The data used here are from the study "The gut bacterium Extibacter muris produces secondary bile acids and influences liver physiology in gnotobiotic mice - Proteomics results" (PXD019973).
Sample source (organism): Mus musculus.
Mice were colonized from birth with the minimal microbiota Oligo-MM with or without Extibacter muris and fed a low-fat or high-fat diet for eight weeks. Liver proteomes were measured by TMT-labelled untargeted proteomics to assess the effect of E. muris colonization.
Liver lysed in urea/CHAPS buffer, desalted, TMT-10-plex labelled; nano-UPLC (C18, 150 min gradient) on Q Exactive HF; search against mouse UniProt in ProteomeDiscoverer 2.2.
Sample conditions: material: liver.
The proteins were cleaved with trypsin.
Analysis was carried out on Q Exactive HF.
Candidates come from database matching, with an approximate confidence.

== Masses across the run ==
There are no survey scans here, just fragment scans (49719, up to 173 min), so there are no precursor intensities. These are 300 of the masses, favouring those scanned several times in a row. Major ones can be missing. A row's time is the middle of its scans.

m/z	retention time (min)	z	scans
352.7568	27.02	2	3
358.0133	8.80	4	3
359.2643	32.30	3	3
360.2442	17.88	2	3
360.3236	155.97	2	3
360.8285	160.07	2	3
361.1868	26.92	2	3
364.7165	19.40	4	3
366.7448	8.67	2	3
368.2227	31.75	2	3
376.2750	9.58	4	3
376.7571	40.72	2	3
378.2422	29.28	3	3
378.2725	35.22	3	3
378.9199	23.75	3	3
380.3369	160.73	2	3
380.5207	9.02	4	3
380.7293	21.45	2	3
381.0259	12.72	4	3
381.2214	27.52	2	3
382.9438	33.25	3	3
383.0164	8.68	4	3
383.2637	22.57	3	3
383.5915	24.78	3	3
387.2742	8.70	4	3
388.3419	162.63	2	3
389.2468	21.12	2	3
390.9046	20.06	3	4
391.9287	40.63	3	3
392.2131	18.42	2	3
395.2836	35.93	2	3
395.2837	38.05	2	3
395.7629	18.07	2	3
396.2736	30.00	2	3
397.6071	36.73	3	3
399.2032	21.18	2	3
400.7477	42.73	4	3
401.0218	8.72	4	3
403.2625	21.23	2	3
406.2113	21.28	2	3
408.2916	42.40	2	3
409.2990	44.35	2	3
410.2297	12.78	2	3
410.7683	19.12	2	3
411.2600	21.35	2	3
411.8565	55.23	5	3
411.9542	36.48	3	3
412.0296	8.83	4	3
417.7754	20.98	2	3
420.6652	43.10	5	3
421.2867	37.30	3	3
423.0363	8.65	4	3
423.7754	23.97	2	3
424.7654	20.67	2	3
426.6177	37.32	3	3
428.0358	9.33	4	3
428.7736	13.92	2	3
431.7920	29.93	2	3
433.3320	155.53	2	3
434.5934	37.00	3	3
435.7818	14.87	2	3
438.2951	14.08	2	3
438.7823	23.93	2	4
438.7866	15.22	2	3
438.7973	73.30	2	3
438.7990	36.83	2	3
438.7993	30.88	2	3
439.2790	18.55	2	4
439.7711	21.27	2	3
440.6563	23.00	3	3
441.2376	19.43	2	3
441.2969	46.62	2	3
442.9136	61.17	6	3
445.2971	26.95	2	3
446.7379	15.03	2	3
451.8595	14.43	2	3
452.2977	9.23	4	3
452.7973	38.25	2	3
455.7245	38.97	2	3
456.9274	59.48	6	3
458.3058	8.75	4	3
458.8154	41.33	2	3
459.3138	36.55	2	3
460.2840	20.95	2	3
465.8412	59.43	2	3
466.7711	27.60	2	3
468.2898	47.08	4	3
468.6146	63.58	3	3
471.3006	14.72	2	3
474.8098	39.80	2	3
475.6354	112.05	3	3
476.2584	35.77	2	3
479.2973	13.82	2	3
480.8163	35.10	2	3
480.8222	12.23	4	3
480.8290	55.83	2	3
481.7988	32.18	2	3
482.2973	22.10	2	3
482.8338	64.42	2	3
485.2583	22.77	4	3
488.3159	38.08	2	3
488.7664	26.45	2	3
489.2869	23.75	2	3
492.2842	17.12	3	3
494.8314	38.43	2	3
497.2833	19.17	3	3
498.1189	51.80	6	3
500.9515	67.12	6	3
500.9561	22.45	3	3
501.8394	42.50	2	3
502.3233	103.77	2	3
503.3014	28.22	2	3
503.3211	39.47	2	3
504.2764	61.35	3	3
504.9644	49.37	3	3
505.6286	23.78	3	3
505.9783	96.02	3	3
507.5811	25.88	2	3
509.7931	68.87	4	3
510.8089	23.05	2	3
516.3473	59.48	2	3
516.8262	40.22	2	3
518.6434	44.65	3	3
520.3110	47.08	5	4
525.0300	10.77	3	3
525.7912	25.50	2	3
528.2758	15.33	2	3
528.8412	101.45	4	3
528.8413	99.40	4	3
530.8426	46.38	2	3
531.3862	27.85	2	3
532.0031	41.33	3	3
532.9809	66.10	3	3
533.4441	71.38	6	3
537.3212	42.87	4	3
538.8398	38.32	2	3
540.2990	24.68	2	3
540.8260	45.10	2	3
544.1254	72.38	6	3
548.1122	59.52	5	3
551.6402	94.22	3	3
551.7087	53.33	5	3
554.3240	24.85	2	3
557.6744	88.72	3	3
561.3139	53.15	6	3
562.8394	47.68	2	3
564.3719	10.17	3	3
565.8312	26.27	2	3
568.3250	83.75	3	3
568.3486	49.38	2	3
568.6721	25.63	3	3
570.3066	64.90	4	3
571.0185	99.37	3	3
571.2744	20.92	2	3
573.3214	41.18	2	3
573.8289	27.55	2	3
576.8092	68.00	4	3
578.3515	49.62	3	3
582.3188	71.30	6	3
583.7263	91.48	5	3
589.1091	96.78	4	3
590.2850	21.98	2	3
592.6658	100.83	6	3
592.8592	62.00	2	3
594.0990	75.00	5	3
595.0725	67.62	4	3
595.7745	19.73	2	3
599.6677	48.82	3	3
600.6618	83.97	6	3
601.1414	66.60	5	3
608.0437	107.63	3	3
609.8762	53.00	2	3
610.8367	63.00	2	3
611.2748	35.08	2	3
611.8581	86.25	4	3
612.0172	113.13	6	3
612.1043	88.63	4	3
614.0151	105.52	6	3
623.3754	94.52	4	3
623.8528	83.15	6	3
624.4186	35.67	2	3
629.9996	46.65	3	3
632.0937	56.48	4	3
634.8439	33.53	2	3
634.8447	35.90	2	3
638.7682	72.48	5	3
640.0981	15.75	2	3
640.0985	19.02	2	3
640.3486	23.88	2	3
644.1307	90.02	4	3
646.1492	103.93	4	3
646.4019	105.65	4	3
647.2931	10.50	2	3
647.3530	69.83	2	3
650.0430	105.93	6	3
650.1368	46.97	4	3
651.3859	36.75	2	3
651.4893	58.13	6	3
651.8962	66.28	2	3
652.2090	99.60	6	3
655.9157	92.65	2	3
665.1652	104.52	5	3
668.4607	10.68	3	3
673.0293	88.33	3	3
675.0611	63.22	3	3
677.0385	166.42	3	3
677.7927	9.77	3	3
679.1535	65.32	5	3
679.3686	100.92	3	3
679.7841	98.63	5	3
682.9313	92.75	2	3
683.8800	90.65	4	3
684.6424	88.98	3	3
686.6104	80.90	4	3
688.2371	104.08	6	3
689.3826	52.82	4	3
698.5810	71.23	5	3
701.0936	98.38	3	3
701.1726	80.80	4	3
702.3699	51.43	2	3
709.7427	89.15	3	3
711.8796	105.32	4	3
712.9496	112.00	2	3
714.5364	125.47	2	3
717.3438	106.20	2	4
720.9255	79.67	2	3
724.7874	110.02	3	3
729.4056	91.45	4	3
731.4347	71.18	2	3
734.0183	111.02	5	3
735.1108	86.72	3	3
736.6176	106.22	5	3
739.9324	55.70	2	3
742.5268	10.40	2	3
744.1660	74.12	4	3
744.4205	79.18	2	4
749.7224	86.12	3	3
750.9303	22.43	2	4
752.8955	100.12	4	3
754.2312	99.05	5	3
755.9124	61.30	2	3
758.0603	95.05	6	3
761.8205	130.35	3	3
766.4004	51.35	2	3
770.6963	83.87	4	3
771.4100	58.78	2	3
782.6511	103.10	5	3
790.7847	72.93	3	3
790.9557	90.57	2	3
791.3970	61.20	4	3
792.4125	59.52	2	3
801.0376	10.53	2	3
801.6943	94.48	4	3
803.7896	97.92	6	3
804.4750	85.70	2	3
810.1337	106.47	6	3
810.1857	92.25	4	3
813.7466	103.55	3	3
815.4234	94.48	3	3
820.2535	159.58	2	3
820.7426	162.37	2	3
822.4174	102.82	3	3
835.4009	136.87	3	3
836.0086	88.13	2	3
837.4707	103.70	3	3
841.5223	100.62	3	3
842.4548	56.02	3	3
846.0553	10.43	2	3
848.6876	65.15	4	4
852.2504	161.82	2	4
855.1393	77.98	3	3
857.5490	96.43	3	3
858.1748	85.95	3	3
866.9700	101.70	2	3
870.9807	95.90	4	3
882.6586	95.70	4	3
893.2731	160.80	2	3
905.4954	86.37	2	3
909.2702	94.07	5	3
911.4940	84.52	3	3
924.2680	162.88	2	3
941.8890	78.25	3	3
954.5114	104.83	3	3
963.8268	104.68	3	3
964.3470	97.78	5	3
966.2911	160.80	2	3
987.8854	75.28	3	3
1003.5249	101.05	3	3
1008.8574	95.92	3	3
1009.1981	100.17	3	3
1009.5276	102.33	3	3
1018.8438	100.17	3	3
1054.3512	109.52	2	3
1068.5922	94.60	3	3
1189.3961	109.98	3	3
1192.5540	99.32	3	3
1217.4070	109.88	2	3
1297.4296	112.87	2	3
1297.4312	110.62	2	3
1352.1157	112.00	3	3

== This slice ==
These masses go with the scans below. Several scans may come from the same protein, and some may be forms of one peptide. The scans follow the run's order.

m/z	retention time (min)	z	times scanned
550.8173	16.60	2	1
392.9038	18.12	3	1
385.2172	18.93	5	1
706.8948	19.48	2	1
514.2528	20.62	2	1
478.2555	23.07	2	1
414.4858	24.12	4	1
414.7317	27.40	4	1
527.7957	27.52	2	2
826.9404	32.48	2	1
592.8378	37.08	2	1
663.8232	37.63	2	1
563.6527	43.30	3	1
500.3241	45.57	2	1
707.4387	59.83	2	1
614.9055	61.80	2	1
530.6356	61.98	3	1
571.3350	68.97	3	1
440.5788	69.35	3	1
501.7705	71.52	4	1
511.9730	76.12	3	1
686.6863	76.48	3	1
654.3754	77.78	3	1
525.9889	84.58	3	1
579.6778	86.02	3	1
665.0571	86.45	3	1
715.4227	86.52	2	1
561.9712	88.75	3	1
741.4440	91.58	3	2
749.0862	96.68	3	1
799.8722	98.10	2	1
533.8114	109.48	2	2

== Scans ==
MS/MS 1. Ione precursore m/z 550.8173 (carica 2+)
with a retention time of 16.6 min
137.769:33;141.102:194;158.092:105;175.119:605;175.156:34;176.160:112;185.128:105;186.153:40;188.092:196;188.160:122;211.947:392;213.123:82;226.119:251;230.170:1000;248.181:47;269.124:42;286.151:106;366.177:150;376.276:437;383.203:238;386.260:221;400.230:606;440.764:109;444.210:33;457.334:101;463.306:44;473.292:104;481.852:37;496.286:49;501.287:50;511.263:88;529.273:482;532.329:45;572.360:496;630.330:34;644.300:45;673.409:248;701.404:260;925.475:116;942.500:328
Fragment annotation:
whole tag: 230.170
y(3): 400.230
y(1): 175.119
b(3): 572.360
y(4): 529.273
b(4): 701.404
PQ internal: 226.119
a(4): 673.409
y(3)-NH3: 383.203
y(2)-NH3: 286.151
y(1)-NH3: 158.092
K(tmt)D internal: 473.292
b(2): 457.334
y(4)-H2O: 511.263
y(6)²⁺: 501.287
y(5): 644.300
Call: VK(tmt)DEPQR
Match probability: 0.99

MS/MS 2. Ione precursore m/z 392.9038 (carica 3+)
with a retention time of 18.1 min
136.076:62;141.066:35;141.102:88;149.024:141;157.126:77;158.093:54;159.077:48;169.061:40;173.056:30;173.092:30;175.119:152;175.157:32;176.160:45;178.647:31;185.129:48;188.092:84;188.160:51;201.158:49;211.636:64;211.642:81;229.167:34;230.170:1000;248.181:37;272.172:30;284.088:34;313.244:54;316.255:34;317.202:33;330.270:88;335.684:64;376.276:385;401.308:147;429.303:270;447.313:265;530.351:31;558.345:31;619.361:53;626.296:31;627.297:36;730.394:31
Fragment annotation:
whole tag: 230.170
y(1): 376.276
b(2): 429.303
y(2): 447.313
a(2): 401.308
a(1): 330.270
y(4): 619.361
b(5): 730.394
a(3): 530.351
b(3): 558.345
Call: K(tmt)AEGDAK(tmt)
Match probability: 0.60
Alternative assignments: something unlisted - 0.40

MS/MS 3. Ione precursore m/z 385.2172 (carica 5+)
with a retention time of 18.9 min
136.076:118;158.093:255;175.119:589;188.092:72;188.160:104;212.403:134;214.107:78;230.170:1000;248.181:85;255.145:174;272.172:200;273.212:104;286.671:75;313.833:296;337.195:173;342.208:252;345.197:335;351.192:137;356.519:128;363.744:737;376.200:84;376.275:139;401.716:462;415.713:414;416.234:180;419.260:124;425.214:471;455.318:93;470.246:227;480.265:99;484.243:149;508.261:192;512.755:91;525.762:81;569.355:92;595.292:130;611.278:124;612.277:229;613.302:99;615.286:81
Fragment annotation:
whole tag: 230.170
y(4)²⁺: 363.744
y(1): 175.119
b(5)²⁺: 415.713
y(1)-NH3: 158.093
y(2): 272.172
b(2): 416.234
y(2)-NH3: 255.145
b(6)²⁺: 484.243
b(4)²⁺: 351.192
y(5)-NH3²⁺: 419.260
a(1): 273.212
b(7)-H2O²⁺: 525.762
b(3)²⁺: 286.671
Call: (tmt)-ADREEHTQPK(tmt)PR
Match probability: 0.99

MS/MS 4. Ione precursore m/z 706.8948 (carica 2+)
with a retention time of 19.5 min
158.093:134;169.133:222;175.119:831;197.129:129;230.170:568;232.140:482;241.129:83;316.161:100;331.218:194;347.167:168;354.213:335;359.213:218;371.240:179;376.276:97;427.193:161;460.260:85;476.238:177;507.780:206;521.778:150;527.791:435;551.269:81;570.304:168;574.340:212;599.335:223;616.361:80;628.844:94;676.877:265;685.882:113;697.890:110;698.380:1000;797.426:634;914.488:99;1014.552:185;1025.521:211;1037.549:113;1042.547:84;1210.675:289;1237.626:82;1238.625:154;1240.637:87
Fragment annotation:
prec-NH3²⁺: 698.380
y(1): 175.119
y(8): 797.426
whole tag: 230.170
y(10)²⁺: 527.791
y(3)-NH3: 354.213
b(3)-NH3: 599.335
PV-CO internal: 169.133
b(1): 359.213
b(8)-NH3: 1025.521
a(1): 331.218
a(8): 1014.552
y(3): 371.240
b(9)²⁺: 570.304
PGSGQ internal: 427.193
b(8)²⁺: 521.778
y(1)-NH3: 158.093
PV internal: 197.129
y(10)-NH3: 1037.549
prec-H2O²⁺: 697.890
b(7): 914.488
b(2): 460.260
b(8): 1042.547
b(3): 616.361
Call: (tmt)-ETRPGSGQPVR
Match probability: 0.99

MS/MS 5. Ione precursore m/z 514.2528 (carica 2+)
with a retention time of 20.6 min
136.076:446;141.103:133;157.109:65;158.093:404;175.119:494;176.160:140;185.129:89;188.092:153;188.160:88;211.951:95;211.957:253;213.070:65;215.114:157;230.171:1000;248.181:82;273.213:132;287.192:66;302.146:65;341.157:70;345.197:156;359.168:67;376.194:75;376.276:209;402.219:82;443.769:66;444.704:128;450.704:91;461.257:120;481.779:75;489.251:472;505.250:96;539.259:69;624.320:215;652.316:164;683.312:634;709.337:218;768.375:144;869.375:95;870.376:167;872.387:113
Fragment annotation:
whole tag: 230.171
y(7): 683.312
y(1): 175.119
b(3): 489.251
Y immonium: 136.076
y(1)-NH3: 158.093
b(5): 709.337
a(4): 624.320
b(4): 652.316
y(2)-NH3: 215.114
b(1): 345.197
a(3): 461.257
prec-H2O²⁺: 505.250
b(2): 402.219
y(4): 376.194
y(5): 539.259
y(4)-NH3: 359.168
y(1)-H2O: 157.109
y(3)-NH3: 302.146
Call: (tmt)-DGSYGSGR
Match probability: 0.99

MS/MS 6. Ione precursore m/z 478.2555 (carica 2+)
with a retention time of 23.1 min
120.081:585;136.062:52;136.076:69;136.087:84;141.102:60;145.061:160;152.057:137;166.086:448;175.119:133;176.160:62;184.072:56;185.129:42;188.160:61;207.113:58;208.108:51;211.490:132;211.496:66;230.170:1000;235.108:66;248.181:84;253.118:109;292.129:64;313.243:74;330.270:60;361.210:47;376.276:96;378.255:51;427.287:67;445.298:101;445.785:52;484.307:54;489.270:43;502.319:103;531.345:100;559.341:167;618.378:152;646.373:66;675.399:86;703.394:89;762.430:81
Fragment annotation:
whole tag: 230.170
F immonium: 120.081
y(1): 166.086
b(4): 559.341
a(5): 618.378
y(2): 253.118
b(3): 502.319
b(2): 445.298
a(4): 531.345
b(6): 703.394
a(6): 675.399
b(2)-H2O: 427.287
b(5): 646.373
y(2)-H2O: 235.108
y(3)-H2O: 292.129
a(1): 330.270
b(3)-H2O: 484.307
Call: K(tmt)SGGSGSF
Match probability: 0.60
Alternative assignments: (tmt)-KSGGSGSF - 0.25
The fragments leave the site open.

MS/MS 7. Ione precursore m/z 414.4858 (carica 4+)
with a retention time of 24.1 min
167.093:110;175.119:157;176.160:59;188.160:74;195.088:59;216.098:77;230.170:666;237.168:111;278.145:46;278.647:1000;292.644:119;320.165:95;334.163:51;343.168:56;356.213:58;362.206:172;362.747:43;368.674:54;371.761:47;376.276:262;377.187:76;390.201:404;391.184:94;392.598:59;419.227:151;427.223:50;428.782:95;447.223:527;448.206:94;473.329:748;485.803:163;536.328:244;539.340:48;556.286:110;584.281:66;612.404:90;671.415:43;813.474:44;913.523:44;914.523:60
Fragment annotation:
y(2): 473.329
whole tag: 230.170
b(2): 447.223
b(1): 390.201
y(1): 376.276
y(7)²⁺: 536.328
a(1): 362.206
y(6)²⁺: 485.803
a(2): 419.227
b(3)²⁺: 292.644
y(2)²⁺: 237.168
GH-CO internal: 167.093
a(3): 556.286
y(5)²⁺: 428.782
b(5)-H2O²⁺: 391.184
b(6)-H2O²⁺: 448.206
y(3)-NH3: 612.404
TN internal: 216.098
b(3): 584.281
GH internal: 195.088
b(4)²⁺: 343.168
b(4)-H2O²⁺: 334.163
b(9)³⁺: 427.223
y(4)²⁺: 371.761
Call: (tmt)-C(cam)GHTNNLRPK(tmt)
Match probability: 0.99

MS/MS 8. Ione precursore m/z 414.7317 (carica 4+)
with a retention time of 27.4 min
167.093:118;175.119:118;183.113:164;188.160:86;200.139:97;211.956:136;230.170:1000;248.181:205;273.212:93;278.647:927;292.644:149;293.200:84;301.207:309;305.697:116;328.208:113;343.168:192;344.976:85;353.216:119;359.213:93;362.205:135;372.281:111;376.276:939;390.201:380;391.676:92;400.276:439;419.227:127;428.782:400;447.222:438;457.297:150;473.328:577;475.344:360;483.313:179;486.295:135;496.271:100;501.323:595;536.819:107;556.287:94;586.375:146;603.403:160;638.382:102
Against scan 7, this peptide measures about 0.98 Da heavier. The peaks in common include scan 7's b(1), b(2), b(3)²⁺, b(4)²⁺, y(1), y(2) and y(5)²⁺. Moved by the same mass, divided by the ion's charge: scan 7's y(6)²⁺ to 486.295, y(7)²⁺ to 536.819.
Fragment annotation:
whole tag: 230.170
y(1): 376.276
y(2): 473.328
b(2): 447.222
y(5)²⁺: 428.782
b(1): 390.201
b(4)²⁺: 343.168
b(3)²⁺: 292.644
y(6)²⁺: 486.295
a(1): 362.205
a(2): 419.227
y(7)²⁺: 536.819
a(3): 556.287
b(5)-H2O²⁺: 391.676
Call: (tmt)-C(cam)GHTN(deam)NLRPK(tmt)
Match probability: 0.95

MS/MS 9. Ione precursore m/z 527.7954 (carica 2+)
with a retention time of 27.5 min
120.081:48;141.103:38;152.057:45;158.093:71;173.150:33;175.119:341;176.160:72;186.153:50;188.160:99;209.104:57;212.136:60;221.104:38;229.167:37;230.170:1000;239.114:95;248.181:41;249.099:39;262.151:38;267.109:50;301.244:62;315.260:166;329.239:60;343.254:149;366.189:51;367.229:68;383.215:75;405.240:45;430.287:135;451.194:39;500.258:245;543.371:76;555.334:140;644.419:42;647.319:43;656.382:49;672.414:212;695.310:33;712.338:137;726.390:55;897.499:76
Fragment annotation:
whole tag: 230.170
y(1): 175.119
y(4): 500.258
a(1): 315.260
b(1): 343.254
b(3): 555.334
y(6): 712.338
y(1)-NH3: 158.093
b(4): 656.382
PDTH internal: 451.194
y(2): 262.151
y(6)-NH3: 695.310
Call: (tmt)-IPDTHSR
Match probability: 0.98

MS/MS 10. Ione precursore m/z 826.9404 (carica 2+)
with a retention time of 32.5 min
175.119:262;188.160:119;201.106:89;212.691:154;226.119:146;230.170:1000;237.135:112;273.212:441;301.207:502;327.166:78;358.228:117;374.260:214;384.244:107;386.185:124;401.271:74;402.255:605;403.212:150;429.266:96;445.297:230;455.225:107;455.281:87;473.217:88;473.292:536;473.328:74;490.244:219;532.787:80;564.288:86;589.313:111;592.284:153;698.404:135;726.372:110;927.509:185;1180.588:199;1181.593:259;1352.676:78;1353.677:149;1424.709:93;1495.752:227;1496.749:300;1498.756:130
Fragment annotation:
whole tag: 230.170
b(2): 402.255
b(3): 473.292
b(1): 301.207
a(1): 273.212
y(1): 175.119
y(10) isotope: 1181.593
a(3): 445.297
y(4): 490.244
a(2): 374.260
y(10): 1180.588
b(7): 927.509
PQTQH internal: 592.284
y(3): 403.212
PQ internal: 226.119
b(5): 698.404
y(3)-NH3: 386.185
HV internal: 237.135
y(5): 589.313
y(6): 726.372
b(2)-H2O: 384.244
PQTQ internal: 455.225
y(4)-NH3: 473.217
b(3)-H2O: 455.281
b(8)²⁺: 532.787
PQT internal: 327.166
y(12): 1352.676
Call: (tmt)-ATAPQTQHVSPMR
Match probability: 0.99

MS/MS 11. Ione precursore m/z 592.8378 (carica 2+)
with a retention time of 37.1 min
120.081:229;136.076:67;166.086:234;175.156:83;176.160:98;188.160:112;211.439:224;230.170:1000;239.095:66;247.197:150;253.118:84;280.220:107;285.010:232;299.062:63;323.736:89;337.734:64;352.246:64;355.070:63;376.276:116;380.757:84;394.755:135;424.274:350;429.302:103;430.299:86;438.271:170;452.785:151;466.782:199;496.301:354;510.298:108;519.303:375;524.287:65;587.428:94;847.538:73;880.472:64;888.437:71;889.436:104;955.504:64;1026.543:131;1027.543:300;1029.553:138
Fragment annotation:
whole tag: 230.170
y(1): 166.086
F immonium: 120.081
b(6)²⁺: 466.782
b(5)²⁺: 438.271
b(4)²⁺: 394.755
b(7)²⁺: 510.298
b(1): 587.428
y(2): 253.118
Call: (tmt)-K(tmt)SGGSGSF
Match probability: 0.75
Alternative assignments: something unlisted - 0.25

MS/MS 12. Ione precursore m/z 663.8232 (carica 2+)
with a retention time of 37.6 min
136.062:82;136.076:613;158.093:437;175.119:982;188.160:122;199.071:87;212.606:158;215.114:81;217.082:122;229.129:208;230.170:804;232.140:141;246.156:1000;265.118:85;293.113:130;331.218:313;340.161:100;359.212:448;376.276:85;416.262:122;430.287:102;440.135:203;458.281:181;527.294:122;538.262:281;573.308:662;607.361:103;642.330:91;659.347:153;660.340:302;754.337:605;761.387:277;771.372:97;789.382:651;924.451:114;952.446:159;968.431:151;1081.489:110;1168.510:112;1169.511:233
Fragment annotation:
y(2): 246.156
y(1): 175.119
whole tag: 230.170
b(3): 573.308
b(5): 789.382
Y immonium: 136.076
y(6): 754.337
b(1): 359.212
y(1)-NH3: 158.093
a(1): 331.218
b(4): 660.340
y(4): 538.262
a(5): 761.387
y(2)-NH3: 229.129
b(2): 458.281
b(6): 952.446
y(8): 968.431
EY internal: 293.113
SE internal: 217.082
a(6): 924.451
b(7): 1081.489
a(2): 430.287
b(5)-H2O: 771.372
b(4)-H2O: 642.330
SE-H2O internal: 199.071
EY-CO internal: 265.118
Call: (tmt)-EVDSEYEAR
Match probability: 0.99

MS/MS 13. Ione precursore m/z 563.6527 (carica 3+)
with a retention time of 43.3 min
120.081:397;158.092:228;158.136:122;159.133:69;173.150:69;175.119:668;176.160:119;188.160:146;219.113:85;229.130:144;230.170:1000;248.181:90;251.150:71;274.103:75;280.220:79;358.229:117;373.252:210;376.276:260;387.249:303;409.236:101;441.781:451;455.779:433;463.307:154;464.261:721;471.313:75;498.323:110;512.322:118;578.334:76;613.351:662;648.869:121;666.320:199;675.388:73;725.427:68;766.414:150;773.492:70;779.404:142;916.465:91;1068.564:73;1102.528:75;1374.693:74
Fragment annotation:
whole tag: 230.170
y(4): 464.261
y(1): 175.119
b(7)²⁺: 613.351
b(4)²⁺: 455.779
F immonium: 120.081
b(3)²⁺: 387.249
y(1)-NH3: 158.092
y(6): 666.320
y(2)-NH3: 229.130
y(7): 779.404
b(8)²⁺: 648.869
b(5)²⁺: 512.322
y(8): 916.465
AF internal: 219.113
SDA internal: 274.103
y(10): 1102.528
HL internal: 251.150
b(3): 773.492
Call: (tmt)-K(tmt)GEHLSDAFAR
Match probability: 0.99

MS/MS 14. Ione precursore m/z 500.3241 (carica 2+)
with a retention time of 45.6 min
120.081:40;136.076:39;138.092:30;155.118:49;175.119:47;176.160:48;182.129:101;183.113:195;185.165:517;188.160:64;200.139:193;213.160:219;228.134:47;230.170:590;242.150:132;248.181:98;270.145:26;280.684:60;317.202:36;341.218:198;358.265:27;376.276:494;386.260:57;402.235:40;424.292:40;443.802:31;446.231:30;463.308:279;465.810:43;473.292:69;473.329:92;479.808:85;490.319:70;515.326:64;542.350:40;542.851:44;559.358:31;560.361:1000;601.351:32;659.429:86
Fragment annotation:
y(3): 560.361
whole tag: 230.170
a(2): 185.165
y(1): 376.276
y(2): 463.308
b(2): 213.160
b(3): 341.218
QV-CO internal: 200.139
IQ internal: 242.150
y(4): 659.429
QV internal: 228.134
y(3)-H2O: 542.350
y(1)-H2O: 358.265
Call: VIQVPSK(tmt)
Match probability: 0.98

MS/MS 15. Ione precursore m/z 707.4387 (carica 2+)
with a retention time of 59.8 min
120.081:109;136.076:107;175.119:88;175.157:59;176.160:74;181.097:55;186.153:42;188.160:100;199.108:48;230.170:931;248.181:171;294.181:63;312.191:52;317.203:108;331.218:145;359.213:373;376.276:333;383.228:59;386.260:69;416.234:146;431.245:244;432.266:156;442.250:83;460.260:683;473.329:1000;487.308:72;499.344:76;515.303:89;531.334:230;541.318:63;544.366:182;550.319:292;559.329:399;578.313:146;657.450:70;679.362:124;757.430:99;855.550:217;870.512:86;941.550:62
Fragment annotation:
y(2): 473.329
whole tag: 230.170
b(2): 460.260
b(3): 559.329
b(1): 359.213
y(1): 376.276
a(3): 531.334
y(6): 855.550
y(3): 544.366
a(2): 432.266
a(1): 331.218
b(5): 757.430
b(6): 870.512
b(2)-H2O: 442.250
y(4): 657.450
PTL-H2O internal: 294.181
b(3)-H2O: 541.318
b(7): 941.550
PTLA internal: 383.228
PT-H2O internal: 181.097
PTL internal: 312.191
PT internal: 199.108
Call: (tmt)-ETVPTLAPK(tmt)
Match probability: 0.99

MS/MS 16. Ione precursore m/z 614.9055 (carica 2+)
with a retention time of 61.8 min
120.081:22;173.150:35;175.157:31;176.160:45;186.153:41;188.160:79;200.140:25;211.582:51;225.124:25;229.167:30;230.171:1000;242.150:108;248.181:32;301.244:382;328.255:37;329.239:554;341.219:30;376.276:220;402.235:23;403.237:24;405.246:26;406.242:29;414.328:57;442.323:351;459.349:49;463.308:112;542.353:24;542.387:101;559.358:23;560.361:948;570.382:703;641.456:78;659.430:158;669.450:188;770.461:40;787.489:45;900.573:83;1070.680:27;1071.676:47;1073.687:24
Relative to scan 14, this peptide measures about 229.16 Da heavier. Shared peaks include scan 14's y(1), y(2), y(3) and y(4). Moved by the same mass: scan 14's b(2) to 442.323, b(3) to 570.382.
Fragment annotation:
whole tag: 230.171
y(3): 560.361
b(3): 570.382
b(1): 329.239
a(1): 301.244
b(2): 442.323
y(1): 376.276
b(4): 669.450
y(4): 659.430
y(2): 463.308
IQ internal: 242.150
a(3): 542.387
y(6): 900.573
a(4): 641.456
a(2): 414.328
y(5): 787.489
y(5)-NH3: 770.461
IQV internal: 341.219
y(3)-H2O: 542.353
Call: (tmt)-VIQVPSK(tmt)
Match probability: 0.99

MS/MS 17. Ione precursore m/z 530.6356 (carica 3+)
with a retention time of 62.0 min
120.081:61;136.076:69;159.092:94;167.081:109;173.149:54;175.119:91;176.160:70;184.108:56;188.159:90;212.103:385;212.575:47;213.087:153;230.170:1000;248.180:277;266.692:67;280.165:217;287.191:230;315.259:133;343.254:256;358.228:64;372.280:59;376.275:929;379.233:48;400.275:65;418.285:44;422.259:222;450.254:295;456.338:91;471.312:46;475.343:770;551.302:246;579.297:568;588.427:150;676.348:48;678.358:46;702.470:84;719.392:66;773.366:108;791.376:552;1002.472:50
Fragment annotation:
whole tag: 230.170
y(1): 376.275
y(2): 475.343
b(3): 579.297
b(5): 791.376
PN internal: 212.103
b(2): 450.254
a(3): 551.302
b(1): 287.191
a(2): 422.259
PD internal: 213.087
y(3): 588.427
b(5)-H2O: 773.366
y(4): 702.470
Y immonium: 136.076
PN-CO internal: 184.108
b(7): 1002.472
b(4): 676.348
Call: (tmt)-GYEPDPNIVK(tmt)
Match probability: 0.99

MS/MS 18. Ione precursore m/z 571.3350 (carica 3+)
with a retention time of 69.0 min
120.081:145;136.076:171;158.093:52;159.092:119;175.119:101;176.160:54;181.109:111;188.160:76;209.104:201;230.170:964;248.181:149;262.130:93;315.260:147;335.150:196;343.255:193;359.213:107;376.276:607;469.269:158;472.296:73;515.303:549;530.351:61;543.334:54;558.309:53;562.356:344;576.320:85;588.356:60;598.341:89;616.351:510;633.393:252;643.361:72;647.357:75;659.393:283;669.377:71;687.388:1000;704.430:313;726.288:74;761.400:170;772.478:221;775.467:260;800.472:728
Fragment annotation:
b(5): 687.388
whole tag: 230.170
b(6): 800.472
y(1): 376.276
b(3): 515.303
b(4): 616.351
y(2): 562.356
y(4): 704.430
a(5): 659.393
y(5): 775.467
y(3): 633.393
a(6): 772.478
HA internal: 209.104
b(1): 343.255
b(7)²⁺: 469.269
a(1): 315.260
W immonium: 159.092
HA-CO internal: 181.109
b(4)-H2O: 598.341
b(5)-H2O: 669.377
a(4): 588.356
Call: (tmt)-LGDTALHAAAWK(tmt)
Match probability: 0.99

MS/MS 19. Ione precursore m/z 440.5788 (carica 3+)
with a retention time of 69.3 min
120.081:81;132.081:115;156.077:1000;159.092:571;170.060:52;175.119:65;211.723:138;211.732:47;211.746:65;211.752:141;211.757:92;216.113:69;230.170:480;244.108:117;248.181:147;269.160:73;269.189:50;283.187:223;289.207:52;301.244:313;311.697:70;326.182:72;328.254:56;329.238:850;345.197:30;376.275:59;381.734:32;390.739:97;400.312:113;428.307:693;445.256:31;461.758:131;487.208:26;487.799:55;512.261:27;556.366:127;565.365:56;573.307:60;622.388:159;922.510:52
Fragment annotation:
y(1): 156.077
b(1): 329.238
b(2): 428.307
W immonium: 159.092
whole tag: 230.170
a(1): 301.244
b(3)²⁺: 283.187
b(4): 622.388
GW internal: 244.108
a(2): 400.312
y(2): 269.160
y(3): 326.182
b(4)²⁺: 311.697
GW-CO internal: 216.113
b(3): 565.365
y(4): 512.261
GWWG internal: 487.208
Call: (tmt)-VVHGWWGIH
Match probability: 0.99

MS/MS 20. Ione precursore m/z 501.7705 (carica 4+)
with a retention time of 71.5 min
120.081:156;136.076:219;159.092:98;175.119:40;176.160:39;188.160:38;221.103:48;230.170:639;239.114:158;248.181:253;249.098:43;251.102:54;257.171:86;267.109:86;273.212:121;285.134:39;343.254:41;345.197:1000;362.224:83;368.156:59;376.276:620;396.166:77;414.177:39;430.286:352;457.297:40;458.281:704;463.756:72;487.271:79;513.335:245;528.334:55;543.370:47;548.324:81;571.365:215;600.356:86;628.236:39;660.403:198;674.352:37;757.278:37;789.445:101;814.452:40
Fragment annotation:
b(1): 345.197
b(2): 458.281
whole tag: 230.170
y(1): 376.276
a(2): 430.286
y(2): 513.335
Y immonium: 136.076
b(3): 571.365
y(3): 660.403
TH internal: 239.114
F immonium: 120.081
y(4): 789.445
HE internal: 267.109
y(2)²⁺: 257.171
HEF-H2O internal: 396.166
y(5)²⁺: 463.756
THE internal: 368.156
TH-H2O internal: 221.103
a(3): 543.370
HE-H2O internal: 249.098
b(5): 814.452
FH internal: 285.134
HEF internal: 414.177
Call: (tmt)-DILQDYTHEFHK(tmt)
Match probability: 0.99

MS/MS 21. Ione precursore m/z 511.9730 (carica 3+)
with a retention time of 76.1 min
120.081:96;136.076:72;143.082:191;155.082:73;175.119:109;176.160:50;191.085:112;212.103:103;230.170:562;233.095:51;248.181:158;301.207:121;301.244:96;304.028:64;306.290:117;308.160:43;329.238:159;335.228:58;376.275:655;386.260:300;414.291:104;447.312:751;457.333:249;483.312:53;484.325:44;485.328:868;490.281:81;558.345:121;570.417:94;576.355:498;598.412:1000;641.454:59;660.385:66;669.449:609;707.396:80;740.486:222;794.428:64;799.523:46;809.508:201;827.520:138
Fragment annotation:
b(4): 598.412
b(3): 485.328
y(2): 447.312
y(1): 376.275
b(5): 669.449
whole tag: 230.170
y(3): 576.355
b(2): 386.260
a(3): 457.333
b(6): 740.486
b(7)-H2O: 809.508
AA internal: 143.082
b(1): 329.238
b(7): 827.520
y(3)-H2O: 558.345
a(1): 301.244
a(4): 570.417
y(4): 707.396
y(5): 794.428
a(5): 641.454
a(7): 799.523
Call: (tmt)-VGVLAASMEAK(tmt)
Match probability: 0.99

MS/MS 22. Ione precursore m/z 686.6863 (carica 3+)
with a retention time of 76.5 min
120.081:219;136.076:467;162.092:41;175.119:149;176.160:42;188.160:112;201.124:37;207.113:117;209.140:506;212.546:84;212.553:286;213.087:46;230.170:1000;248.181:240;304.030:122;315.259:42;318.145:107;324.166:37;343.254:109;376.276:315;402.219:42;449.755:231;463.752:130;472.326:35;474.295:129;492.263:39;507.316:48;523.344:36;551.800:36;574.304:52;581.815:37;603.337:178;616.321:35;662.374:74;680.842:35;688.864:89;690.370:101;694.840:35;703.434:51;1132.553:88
Fragment annotation:
whole tag: 230.170
Y immonium: 136.076
y(1): 376.276
F immonium: 120.081
b(3): 603.337
b(2): 474.295
b(1): 343.254
b(4): 690.370
a(4): 662.374
y(2): 507.316
a(1): 315.259
b(6)²⁺: 492.263
b(9)²⁺: 694.840
y(7)²⁺: 616.321
Call: (tmt)-LMESHRFEEYMK(tmt)
Match probability: 0.75
Alternative assignments: something unlisted - 0.25

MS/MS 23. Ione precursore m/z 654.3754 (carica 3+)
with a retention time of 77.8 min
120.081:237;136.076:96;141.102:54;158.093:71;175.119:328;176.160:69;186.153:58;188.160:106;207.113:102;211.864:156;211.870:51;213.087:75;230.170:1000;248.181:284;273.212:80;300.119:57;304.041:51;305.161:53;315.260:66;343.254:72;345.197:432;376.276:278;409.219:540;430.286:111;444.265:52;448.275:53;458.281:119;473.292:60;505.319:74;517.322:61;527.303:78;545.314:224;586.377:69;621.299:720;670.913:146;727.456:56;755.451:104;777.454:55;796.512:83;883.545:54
Fragment annotation:
whole tag: 230.170
y(5): 621.299
y(3): 409.219
b(1): 345.197
y(1): 175.119
F immonium: 120.081
b(3): 545.314
b(8)²⁺: 670.913
b(2): 458.281
a(2): 430.286
b(5): 755.451
PLLK(tmt)D internal: 796.512
b(3)-H2O: 527.303
DP internal: 213.087
y(1)-NH3: 158.093
LK(tmt)D internal: 586.377
a(3): 517.322
K(tmt)D internal: 473.292
PDS internal: 300.119
a(5): 727.456
y(2)-NH3: 305.161
Call: (tmt)-DISPLLK(tmt)DPDSFR
Match probability: 0.99

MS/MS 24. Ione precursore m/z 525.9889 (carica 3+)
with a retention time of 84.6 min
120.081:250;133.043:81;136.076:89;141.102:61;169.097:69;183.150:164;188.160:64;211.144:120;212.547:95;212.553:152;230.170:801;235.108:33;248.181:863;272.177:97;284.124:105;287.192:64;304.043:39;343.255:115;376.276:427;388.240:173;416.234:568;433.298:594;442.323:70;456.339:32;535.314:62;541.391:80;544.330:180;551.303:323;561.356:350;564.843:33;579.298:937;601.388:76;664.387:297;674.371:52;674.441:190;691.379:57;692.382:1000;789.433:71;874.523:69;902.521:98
Fragment annotation:
b(4): 692.382
b(3): 579.298
whole tag: 230.170
y(2): 433.298
b(2): 416.234
y(1): 376.276
y(3): 561.356
a(3): 551.303
a(4): 664.387
y(4): 674.441
y(3)-NH3: 544.330
a(2): 388.240
LP-CO internal: 183.150
LP internal: 211.144
b(6): 902.521
Y immonium: 136.076
b(5): 789.433
a(6): 874.523
b(1): 287.192
b(4)-H2O: 674.371
Call: (tmt)-GEYLPLLQGK(tmt)
Match probability: 0.99

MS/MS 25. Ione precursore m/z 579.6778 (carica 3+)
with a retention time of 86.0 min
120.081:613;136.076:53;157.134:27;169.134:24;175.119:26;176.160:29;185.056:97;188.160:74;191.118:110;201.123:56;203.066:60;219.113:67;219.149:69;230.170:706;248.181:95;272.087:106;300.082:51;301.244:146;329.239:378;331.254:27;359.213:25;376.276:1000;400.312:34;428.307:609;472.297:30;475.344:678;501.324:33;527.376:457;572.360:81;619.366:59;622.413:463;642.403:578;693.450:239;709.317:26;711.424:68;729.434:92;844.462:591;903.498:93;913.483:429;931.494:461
Fragment annotation:
y(1): 376.276
whole tag: 230.170
y(2): 475.344
F immonium: 120.081
b(2): 428.307
b(6): 844.462
b(4): 642.403
y(3): 622.413
b(7): 931.494
b(3): 527.376
b(7)-H2O: 913.483
b(1): 329.239
y(4): 693.450
a(1): 301.244
AF-CO internal: 191.118
DS-H2O internal: 185.056
a(7): 903.498
b(5): 729.434
b(5)-H2O: 711.424
AF internal: 219.113
DS internal: 203.066
SL internal: 201.123
a(2): 400.312
Call: (tmt)-VVVDSDSLAFVK(tmt)
Match probability: 0.99

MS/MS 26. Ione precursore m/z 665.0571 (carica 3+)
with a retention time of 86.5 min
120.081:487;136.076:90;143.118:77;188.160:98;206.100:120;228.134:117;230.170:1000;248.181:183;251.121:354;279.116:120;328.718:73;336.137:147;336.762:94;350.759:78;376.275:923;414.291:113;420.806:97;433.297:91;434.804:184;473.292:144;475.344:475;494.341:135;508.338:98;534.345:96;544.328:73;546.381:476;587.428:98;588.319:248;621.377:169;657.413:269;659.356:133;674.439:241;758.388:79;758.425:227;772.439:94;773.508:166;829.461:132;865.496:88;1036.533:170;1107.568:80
Fragment annotation:
whole tag: 230.170
y(1): 376.275
F immonium: 120.081
y(3): 546.381
y(2): 475.344
a(2): 251.121
y(4)-NH3: 657.413
DK(tmt)D internal: 588.319
y(4): 674.439
b(7): 1036.533
y(13)³⁺: 621.377
y(5): 773.508
b(3): 336.137
DK(tmt) internal: 473.292
DK(tmt)DA internal: 659.356
b(2): 279.116
VQ internal: 228.134
b(8): 1107.568
K(tmt)DA internal: 544.328
Call: MFGIDK(tmt)DAIVQAVK(tmt)
Match probability: 0.99

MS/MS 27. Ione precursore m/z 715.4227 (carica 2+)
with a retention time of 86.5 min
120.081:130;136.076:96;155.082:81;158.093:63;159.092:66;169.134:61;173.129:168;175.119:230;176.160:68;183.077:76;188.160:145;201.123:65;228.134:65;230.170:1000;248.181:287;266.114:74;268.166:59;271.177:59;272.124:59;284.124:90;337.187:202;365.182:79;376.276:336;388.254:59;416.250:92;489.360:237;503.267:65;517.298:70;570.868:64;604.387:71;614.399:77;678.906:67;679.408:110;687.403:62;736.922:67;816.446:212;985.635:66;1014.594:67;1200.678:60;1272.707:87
Fragment annotation:
whole tag: 230.170
y(1): 175.119
b(5): 816.446
b(1): 416.250
y(5): 614.399
b(2): 517.298
y(9): 1014.594
W immonium: 159.092
y(1)-NH3: 158.093
b(4): 687.403
y(2)-NH3: 271.177
a(1): 388.254
Call: (tmt)-WTLGEVQVLR
Match probability: 0.99

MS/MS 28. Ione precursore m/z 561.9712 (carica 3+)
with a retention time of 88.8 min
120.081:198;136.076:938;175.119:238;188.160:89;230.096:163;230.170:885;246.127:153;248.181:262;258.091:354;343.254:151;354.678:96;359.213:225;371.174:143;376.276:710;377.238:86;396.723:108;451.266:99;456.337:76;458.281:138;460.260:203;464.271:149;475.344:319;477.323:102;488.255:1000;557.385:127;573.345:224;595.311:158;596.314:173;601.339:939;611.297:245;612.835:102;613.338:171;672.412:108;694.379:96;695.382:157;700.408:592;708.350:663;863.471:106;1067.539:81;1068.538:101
Fragment annotation:
b(2): 488.255
b(3): 601.339
Y immonium: 136.076
whole tag: 230.170
y(5): 708.350
b(4): 700.408
PC(cam) internal: 258.091
y(4): 611.297
y(1): 175.119
b(1): 359.213
a(3): 573.345
a(2): 460.260
PC(cam)-CO internal: 230.096
LPC(cam) internal: 371.174
a(4): 672.412
b(5): 863.471
y(3): 451.266
y(5)²⁺: 354.678
Call: (tmt)-EEIVYLPC(cam)IYR
Match probability: 0.99

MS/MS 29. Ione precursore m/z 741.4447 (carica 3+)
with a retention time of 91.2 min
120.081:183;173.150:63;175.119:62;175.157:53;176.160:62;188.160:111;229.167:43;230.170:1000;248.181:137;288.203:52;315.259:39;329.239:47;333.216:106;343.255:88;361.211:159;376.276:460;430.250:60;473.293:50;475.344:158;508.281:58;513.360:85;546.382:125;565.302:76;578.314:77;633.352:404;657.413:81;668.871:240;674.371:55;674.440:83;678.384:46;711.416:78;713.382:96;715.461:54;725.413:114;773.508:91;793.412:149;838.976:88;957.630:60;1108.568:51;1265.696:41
Relative to scan 26, this peptide measures about 229.16 Da heavier. Shared peaks include scan 26's y(1), y(2), y(3), y(4) and y(5). Moved by the same mass: scan 26's b(2) to 508.281, b(3) to 565.302, b(7) to 1265.696.
Fragment annotation:
whole tag: 230.170
y(1): 376.276
b(7)²⁺: 633.352
b(8)²⁺: 668.871
F immonium: 120.081
b(1): 361.211
y(2): 475.344
b(5): 793.412
y(3): 546.382
b(9)²⁺: 725.413
a(1): 333.216
y(5): 773.508
b(11)²⁺: 838.976
y(4): 674.440
y(4)-NH3: 657.413
b(3): 565.302
y(7): 957.630
b(2): 508.281
y(9)²⁺: 715.461
DK(tmt) internal: 473.293
b(4): 678.384
b(7): 1265.696
Call: (tmt)-MFGIDK(tmt)DAIVQAVK(tmt)
Match probability: 0.99

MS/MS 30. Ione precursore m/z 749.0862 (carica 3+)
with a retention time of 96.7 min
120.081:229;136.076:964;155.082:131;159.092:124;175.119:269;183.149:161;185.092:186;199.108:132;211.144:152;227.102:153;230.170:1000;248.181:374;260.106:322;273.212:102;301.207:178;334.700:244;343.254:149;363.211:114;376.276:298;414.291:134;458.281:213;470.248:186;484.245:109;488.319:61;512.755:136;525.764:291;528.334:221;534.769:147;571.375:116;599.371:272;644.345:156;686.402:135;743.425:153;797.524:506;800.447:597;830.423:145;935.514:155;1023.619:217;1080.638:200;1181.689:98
Fragment annotation:
whole tag: 230.170
Y immonium: 136.076
b(8): 800.447
y(7): 797.524
b(5): 599.371
y(1): 175.119
b(4): 528.334
y(9): 1023.619
y(10): 1080.638
b(1): 301.207
PL-CO internal: 183.149
b(7): 743.425
PE internal: 227.102
PL internal: 211.144
b(6): 686.402
b(2): 414.291
PE-CO internal: 199.108
GP internal: 155.082
a(5): 571.375
a(1): 273.212
y(11): 1181.689
y(4): 488.319
Call: (tmt)-ALGGASGGYTTGPEPLVSLLR
Match probability: 0.99

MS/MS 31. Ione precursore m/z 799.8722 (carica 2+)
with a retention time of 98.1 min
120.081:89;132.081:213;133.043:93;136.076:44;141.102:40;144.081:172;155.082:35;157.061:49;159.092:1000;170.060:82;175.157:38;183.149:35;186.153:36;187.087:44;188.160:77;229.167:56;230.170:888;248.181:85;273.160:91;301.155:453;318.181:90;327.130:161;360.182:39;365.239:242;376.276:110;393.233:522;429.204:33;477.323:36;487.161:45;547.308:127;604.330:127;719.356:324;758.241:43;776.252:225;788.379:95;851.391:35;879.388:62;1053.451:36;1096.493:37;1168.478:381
Fragment annotation:
W immonium: 159.092
whole tag: 230.170
b(1): 393.233
b(9): 1168.478
b(5): 719.356
a(1): 365.239
PGGD internal: 327.130
b(3): 547.308
b(4): 604.330
C(cam) immonium: 133.043
y(2): 318.181
b(6): 879.388
PGGDC(cam) internal: 487.161
Y immonium: 136.076
b(8): 1053.451
a(6): 851.391
PG internal: 155.082
Call: (tmt)-YPGGDC(cam)SSDIWI
Match probability: 0.99

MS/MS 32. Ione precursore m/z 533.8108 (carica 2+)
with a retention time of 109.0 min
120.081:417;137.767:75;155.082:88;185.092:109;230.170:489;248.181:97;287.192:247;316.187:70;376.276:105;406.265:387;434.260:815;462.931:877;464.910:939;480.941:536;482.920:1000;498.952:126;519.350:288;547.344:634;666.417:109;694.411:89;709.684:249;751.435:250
Fragment annotation:
b(2): 434.260
b(3): 547.344
whole tag: 230.170
F immonium: 120.081
a(2): 406.265
a(3): 519.350
b(5): 751.435
b(1): 287.192
a(4): 666.417
b(4): 694.411
y(3): 316.187
Call: (tmt)-GFLFGPSL
Match probability: 0.98

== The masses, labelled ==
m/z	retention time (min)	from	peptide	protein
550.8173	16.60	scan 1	VK(tmt)DEPQR	Hmgn2
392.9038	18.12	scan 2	K(tmt)AEGDAK(tmt) (uncertain)	Hmgn2, if the peptide is right
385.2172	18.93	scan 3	(tmt)-ADREEHTQPK(tmt)PR	Lima1
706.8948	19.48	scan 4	(tmt)-ETRPGSGQPVR	Abhd14b
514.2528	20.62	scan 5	(tmt)-DGSYGSGR	Srsf4
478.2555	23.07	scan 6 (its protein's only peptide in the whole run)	K(tmt)SGGSGSF (site uncertain)	Ceacam1 (or a close relative) (rests on one peptide)
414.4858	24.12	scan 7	(tmt)-C(cam)GHTNNLRPK(tmt)	Uba52
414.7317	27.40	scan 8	(tmt)-C(cam)GHTN(deam)NLRPK(tmt)	Uba52
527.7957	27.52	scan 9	(tmt)-IPDTHSR	Stbd1
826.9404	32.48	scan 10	(tmt)-ATAPQTQHVSPMR	Eef1d
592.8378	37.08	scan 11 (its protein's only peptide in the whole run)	(tmt)-K(tmt)SGGSGSF (uncertain)	Ceacam1 (or a close relative), if the peptide is right (rests on one peptide)
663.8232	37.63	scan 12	(tmt)-EVDSEYEAR	Arfgap2
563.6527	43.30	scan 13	(tmt)-K(tmt)GEHLSDAFAR	Gstt1
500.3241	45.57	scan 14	VIQVPSK(tmt)	Selenbp2 (or a close relative)
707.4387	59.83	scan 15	(tmt)-ETVPTLAPK(tmt)	Pcnp
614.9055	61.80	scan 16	(tmt)-VIQVPSK(tmt)	Selenbp2 (or a close relative)
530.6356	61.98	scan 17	(tmt)-GYEPDPNIVK(tmt)	Otc
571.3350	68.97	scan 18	(tmt)-LGDTALHAAAWK(tmt)	Ostf1
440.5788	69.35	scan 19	(tmt)-VVHGWWGIH	Stbd1
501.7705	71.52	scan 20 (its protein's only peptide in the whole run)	(tmt)-DILQDYTHEFHK(tmt)	Gosr1 (rests on one peptide)
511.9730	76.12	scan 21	(tmt)-VGVLAASMEAK(tmt)	Lima1
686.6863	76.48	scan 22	(tmt)-LMESHRFEEYMK(tmt) (uncertain)	-
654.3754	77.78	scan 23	(tmt)-DISPLLK(tmt)DPDSFR	Aprt
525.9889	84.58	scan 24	(tmt)-GEYLPLLQGK(tmt)	Otc
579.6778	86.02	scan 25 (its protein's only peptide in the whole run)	(tmt)-VVVDSDSLAFVK(tmt)	Isca2 (rests on one peptide)
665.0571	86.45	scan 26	MFGIDK(tmt)DAIVQAVK(tmt)	Tkt
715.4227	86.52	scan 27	(tmt)-WTLGEVQVLR	Fam234a
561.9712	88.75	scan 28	(tmt)-EEIVYLPC(cam)IYR	Selenbp2 (or a close relative)
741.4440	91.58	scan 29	(tmt)-MFGIDK(tmt)DAIVQAVK(tmt)	Tkt
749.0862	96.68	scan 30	(tmt)-ALGGASGGYTTGPEPLVSLLR	Gcat
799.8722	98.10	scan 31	(tmt)-YPGGDC(cam)SSDIWI	Selenbp2 (or a close relative)
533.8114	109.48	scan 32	(tmt)-GFLFGPSL	Aprt

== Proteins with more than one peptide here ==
- Scans 3 and 21: 2 peptides of LIM domain and actin-binding protein 1 (Lima1, Q9ERG0). These scans cover residues 118-129 and 499-509 of its 753 residues.
- Scans 9 and 19: 2 peptides of Starch-binding domain-containing protein 1 (Stbd1, Q8C7E7). These scans cover residues 121-127 and 330-338 of its 338 residues.
- Scans 14, 16, 28 and 31: 3 peptides of Selenium-binding protein 2 (Selenbp2, Q63836). These scans cover residues 24-34, 290-296 and 461-472 of its 472 residues. Each could also come from a close relative.
- Scans 17 and 24: 2 peptides of Ornithine transcarbamylase, mitochondrial (Otc, P11725). These scans cover residues 71-80 and 222-231 of its 354 residues.
- Scans 23 and 32: 2 peptides of Adenine phosphoribosyltransferase (Aprt, P08030). These scans cover residues 28-40 and 68-75 of its 180 residues.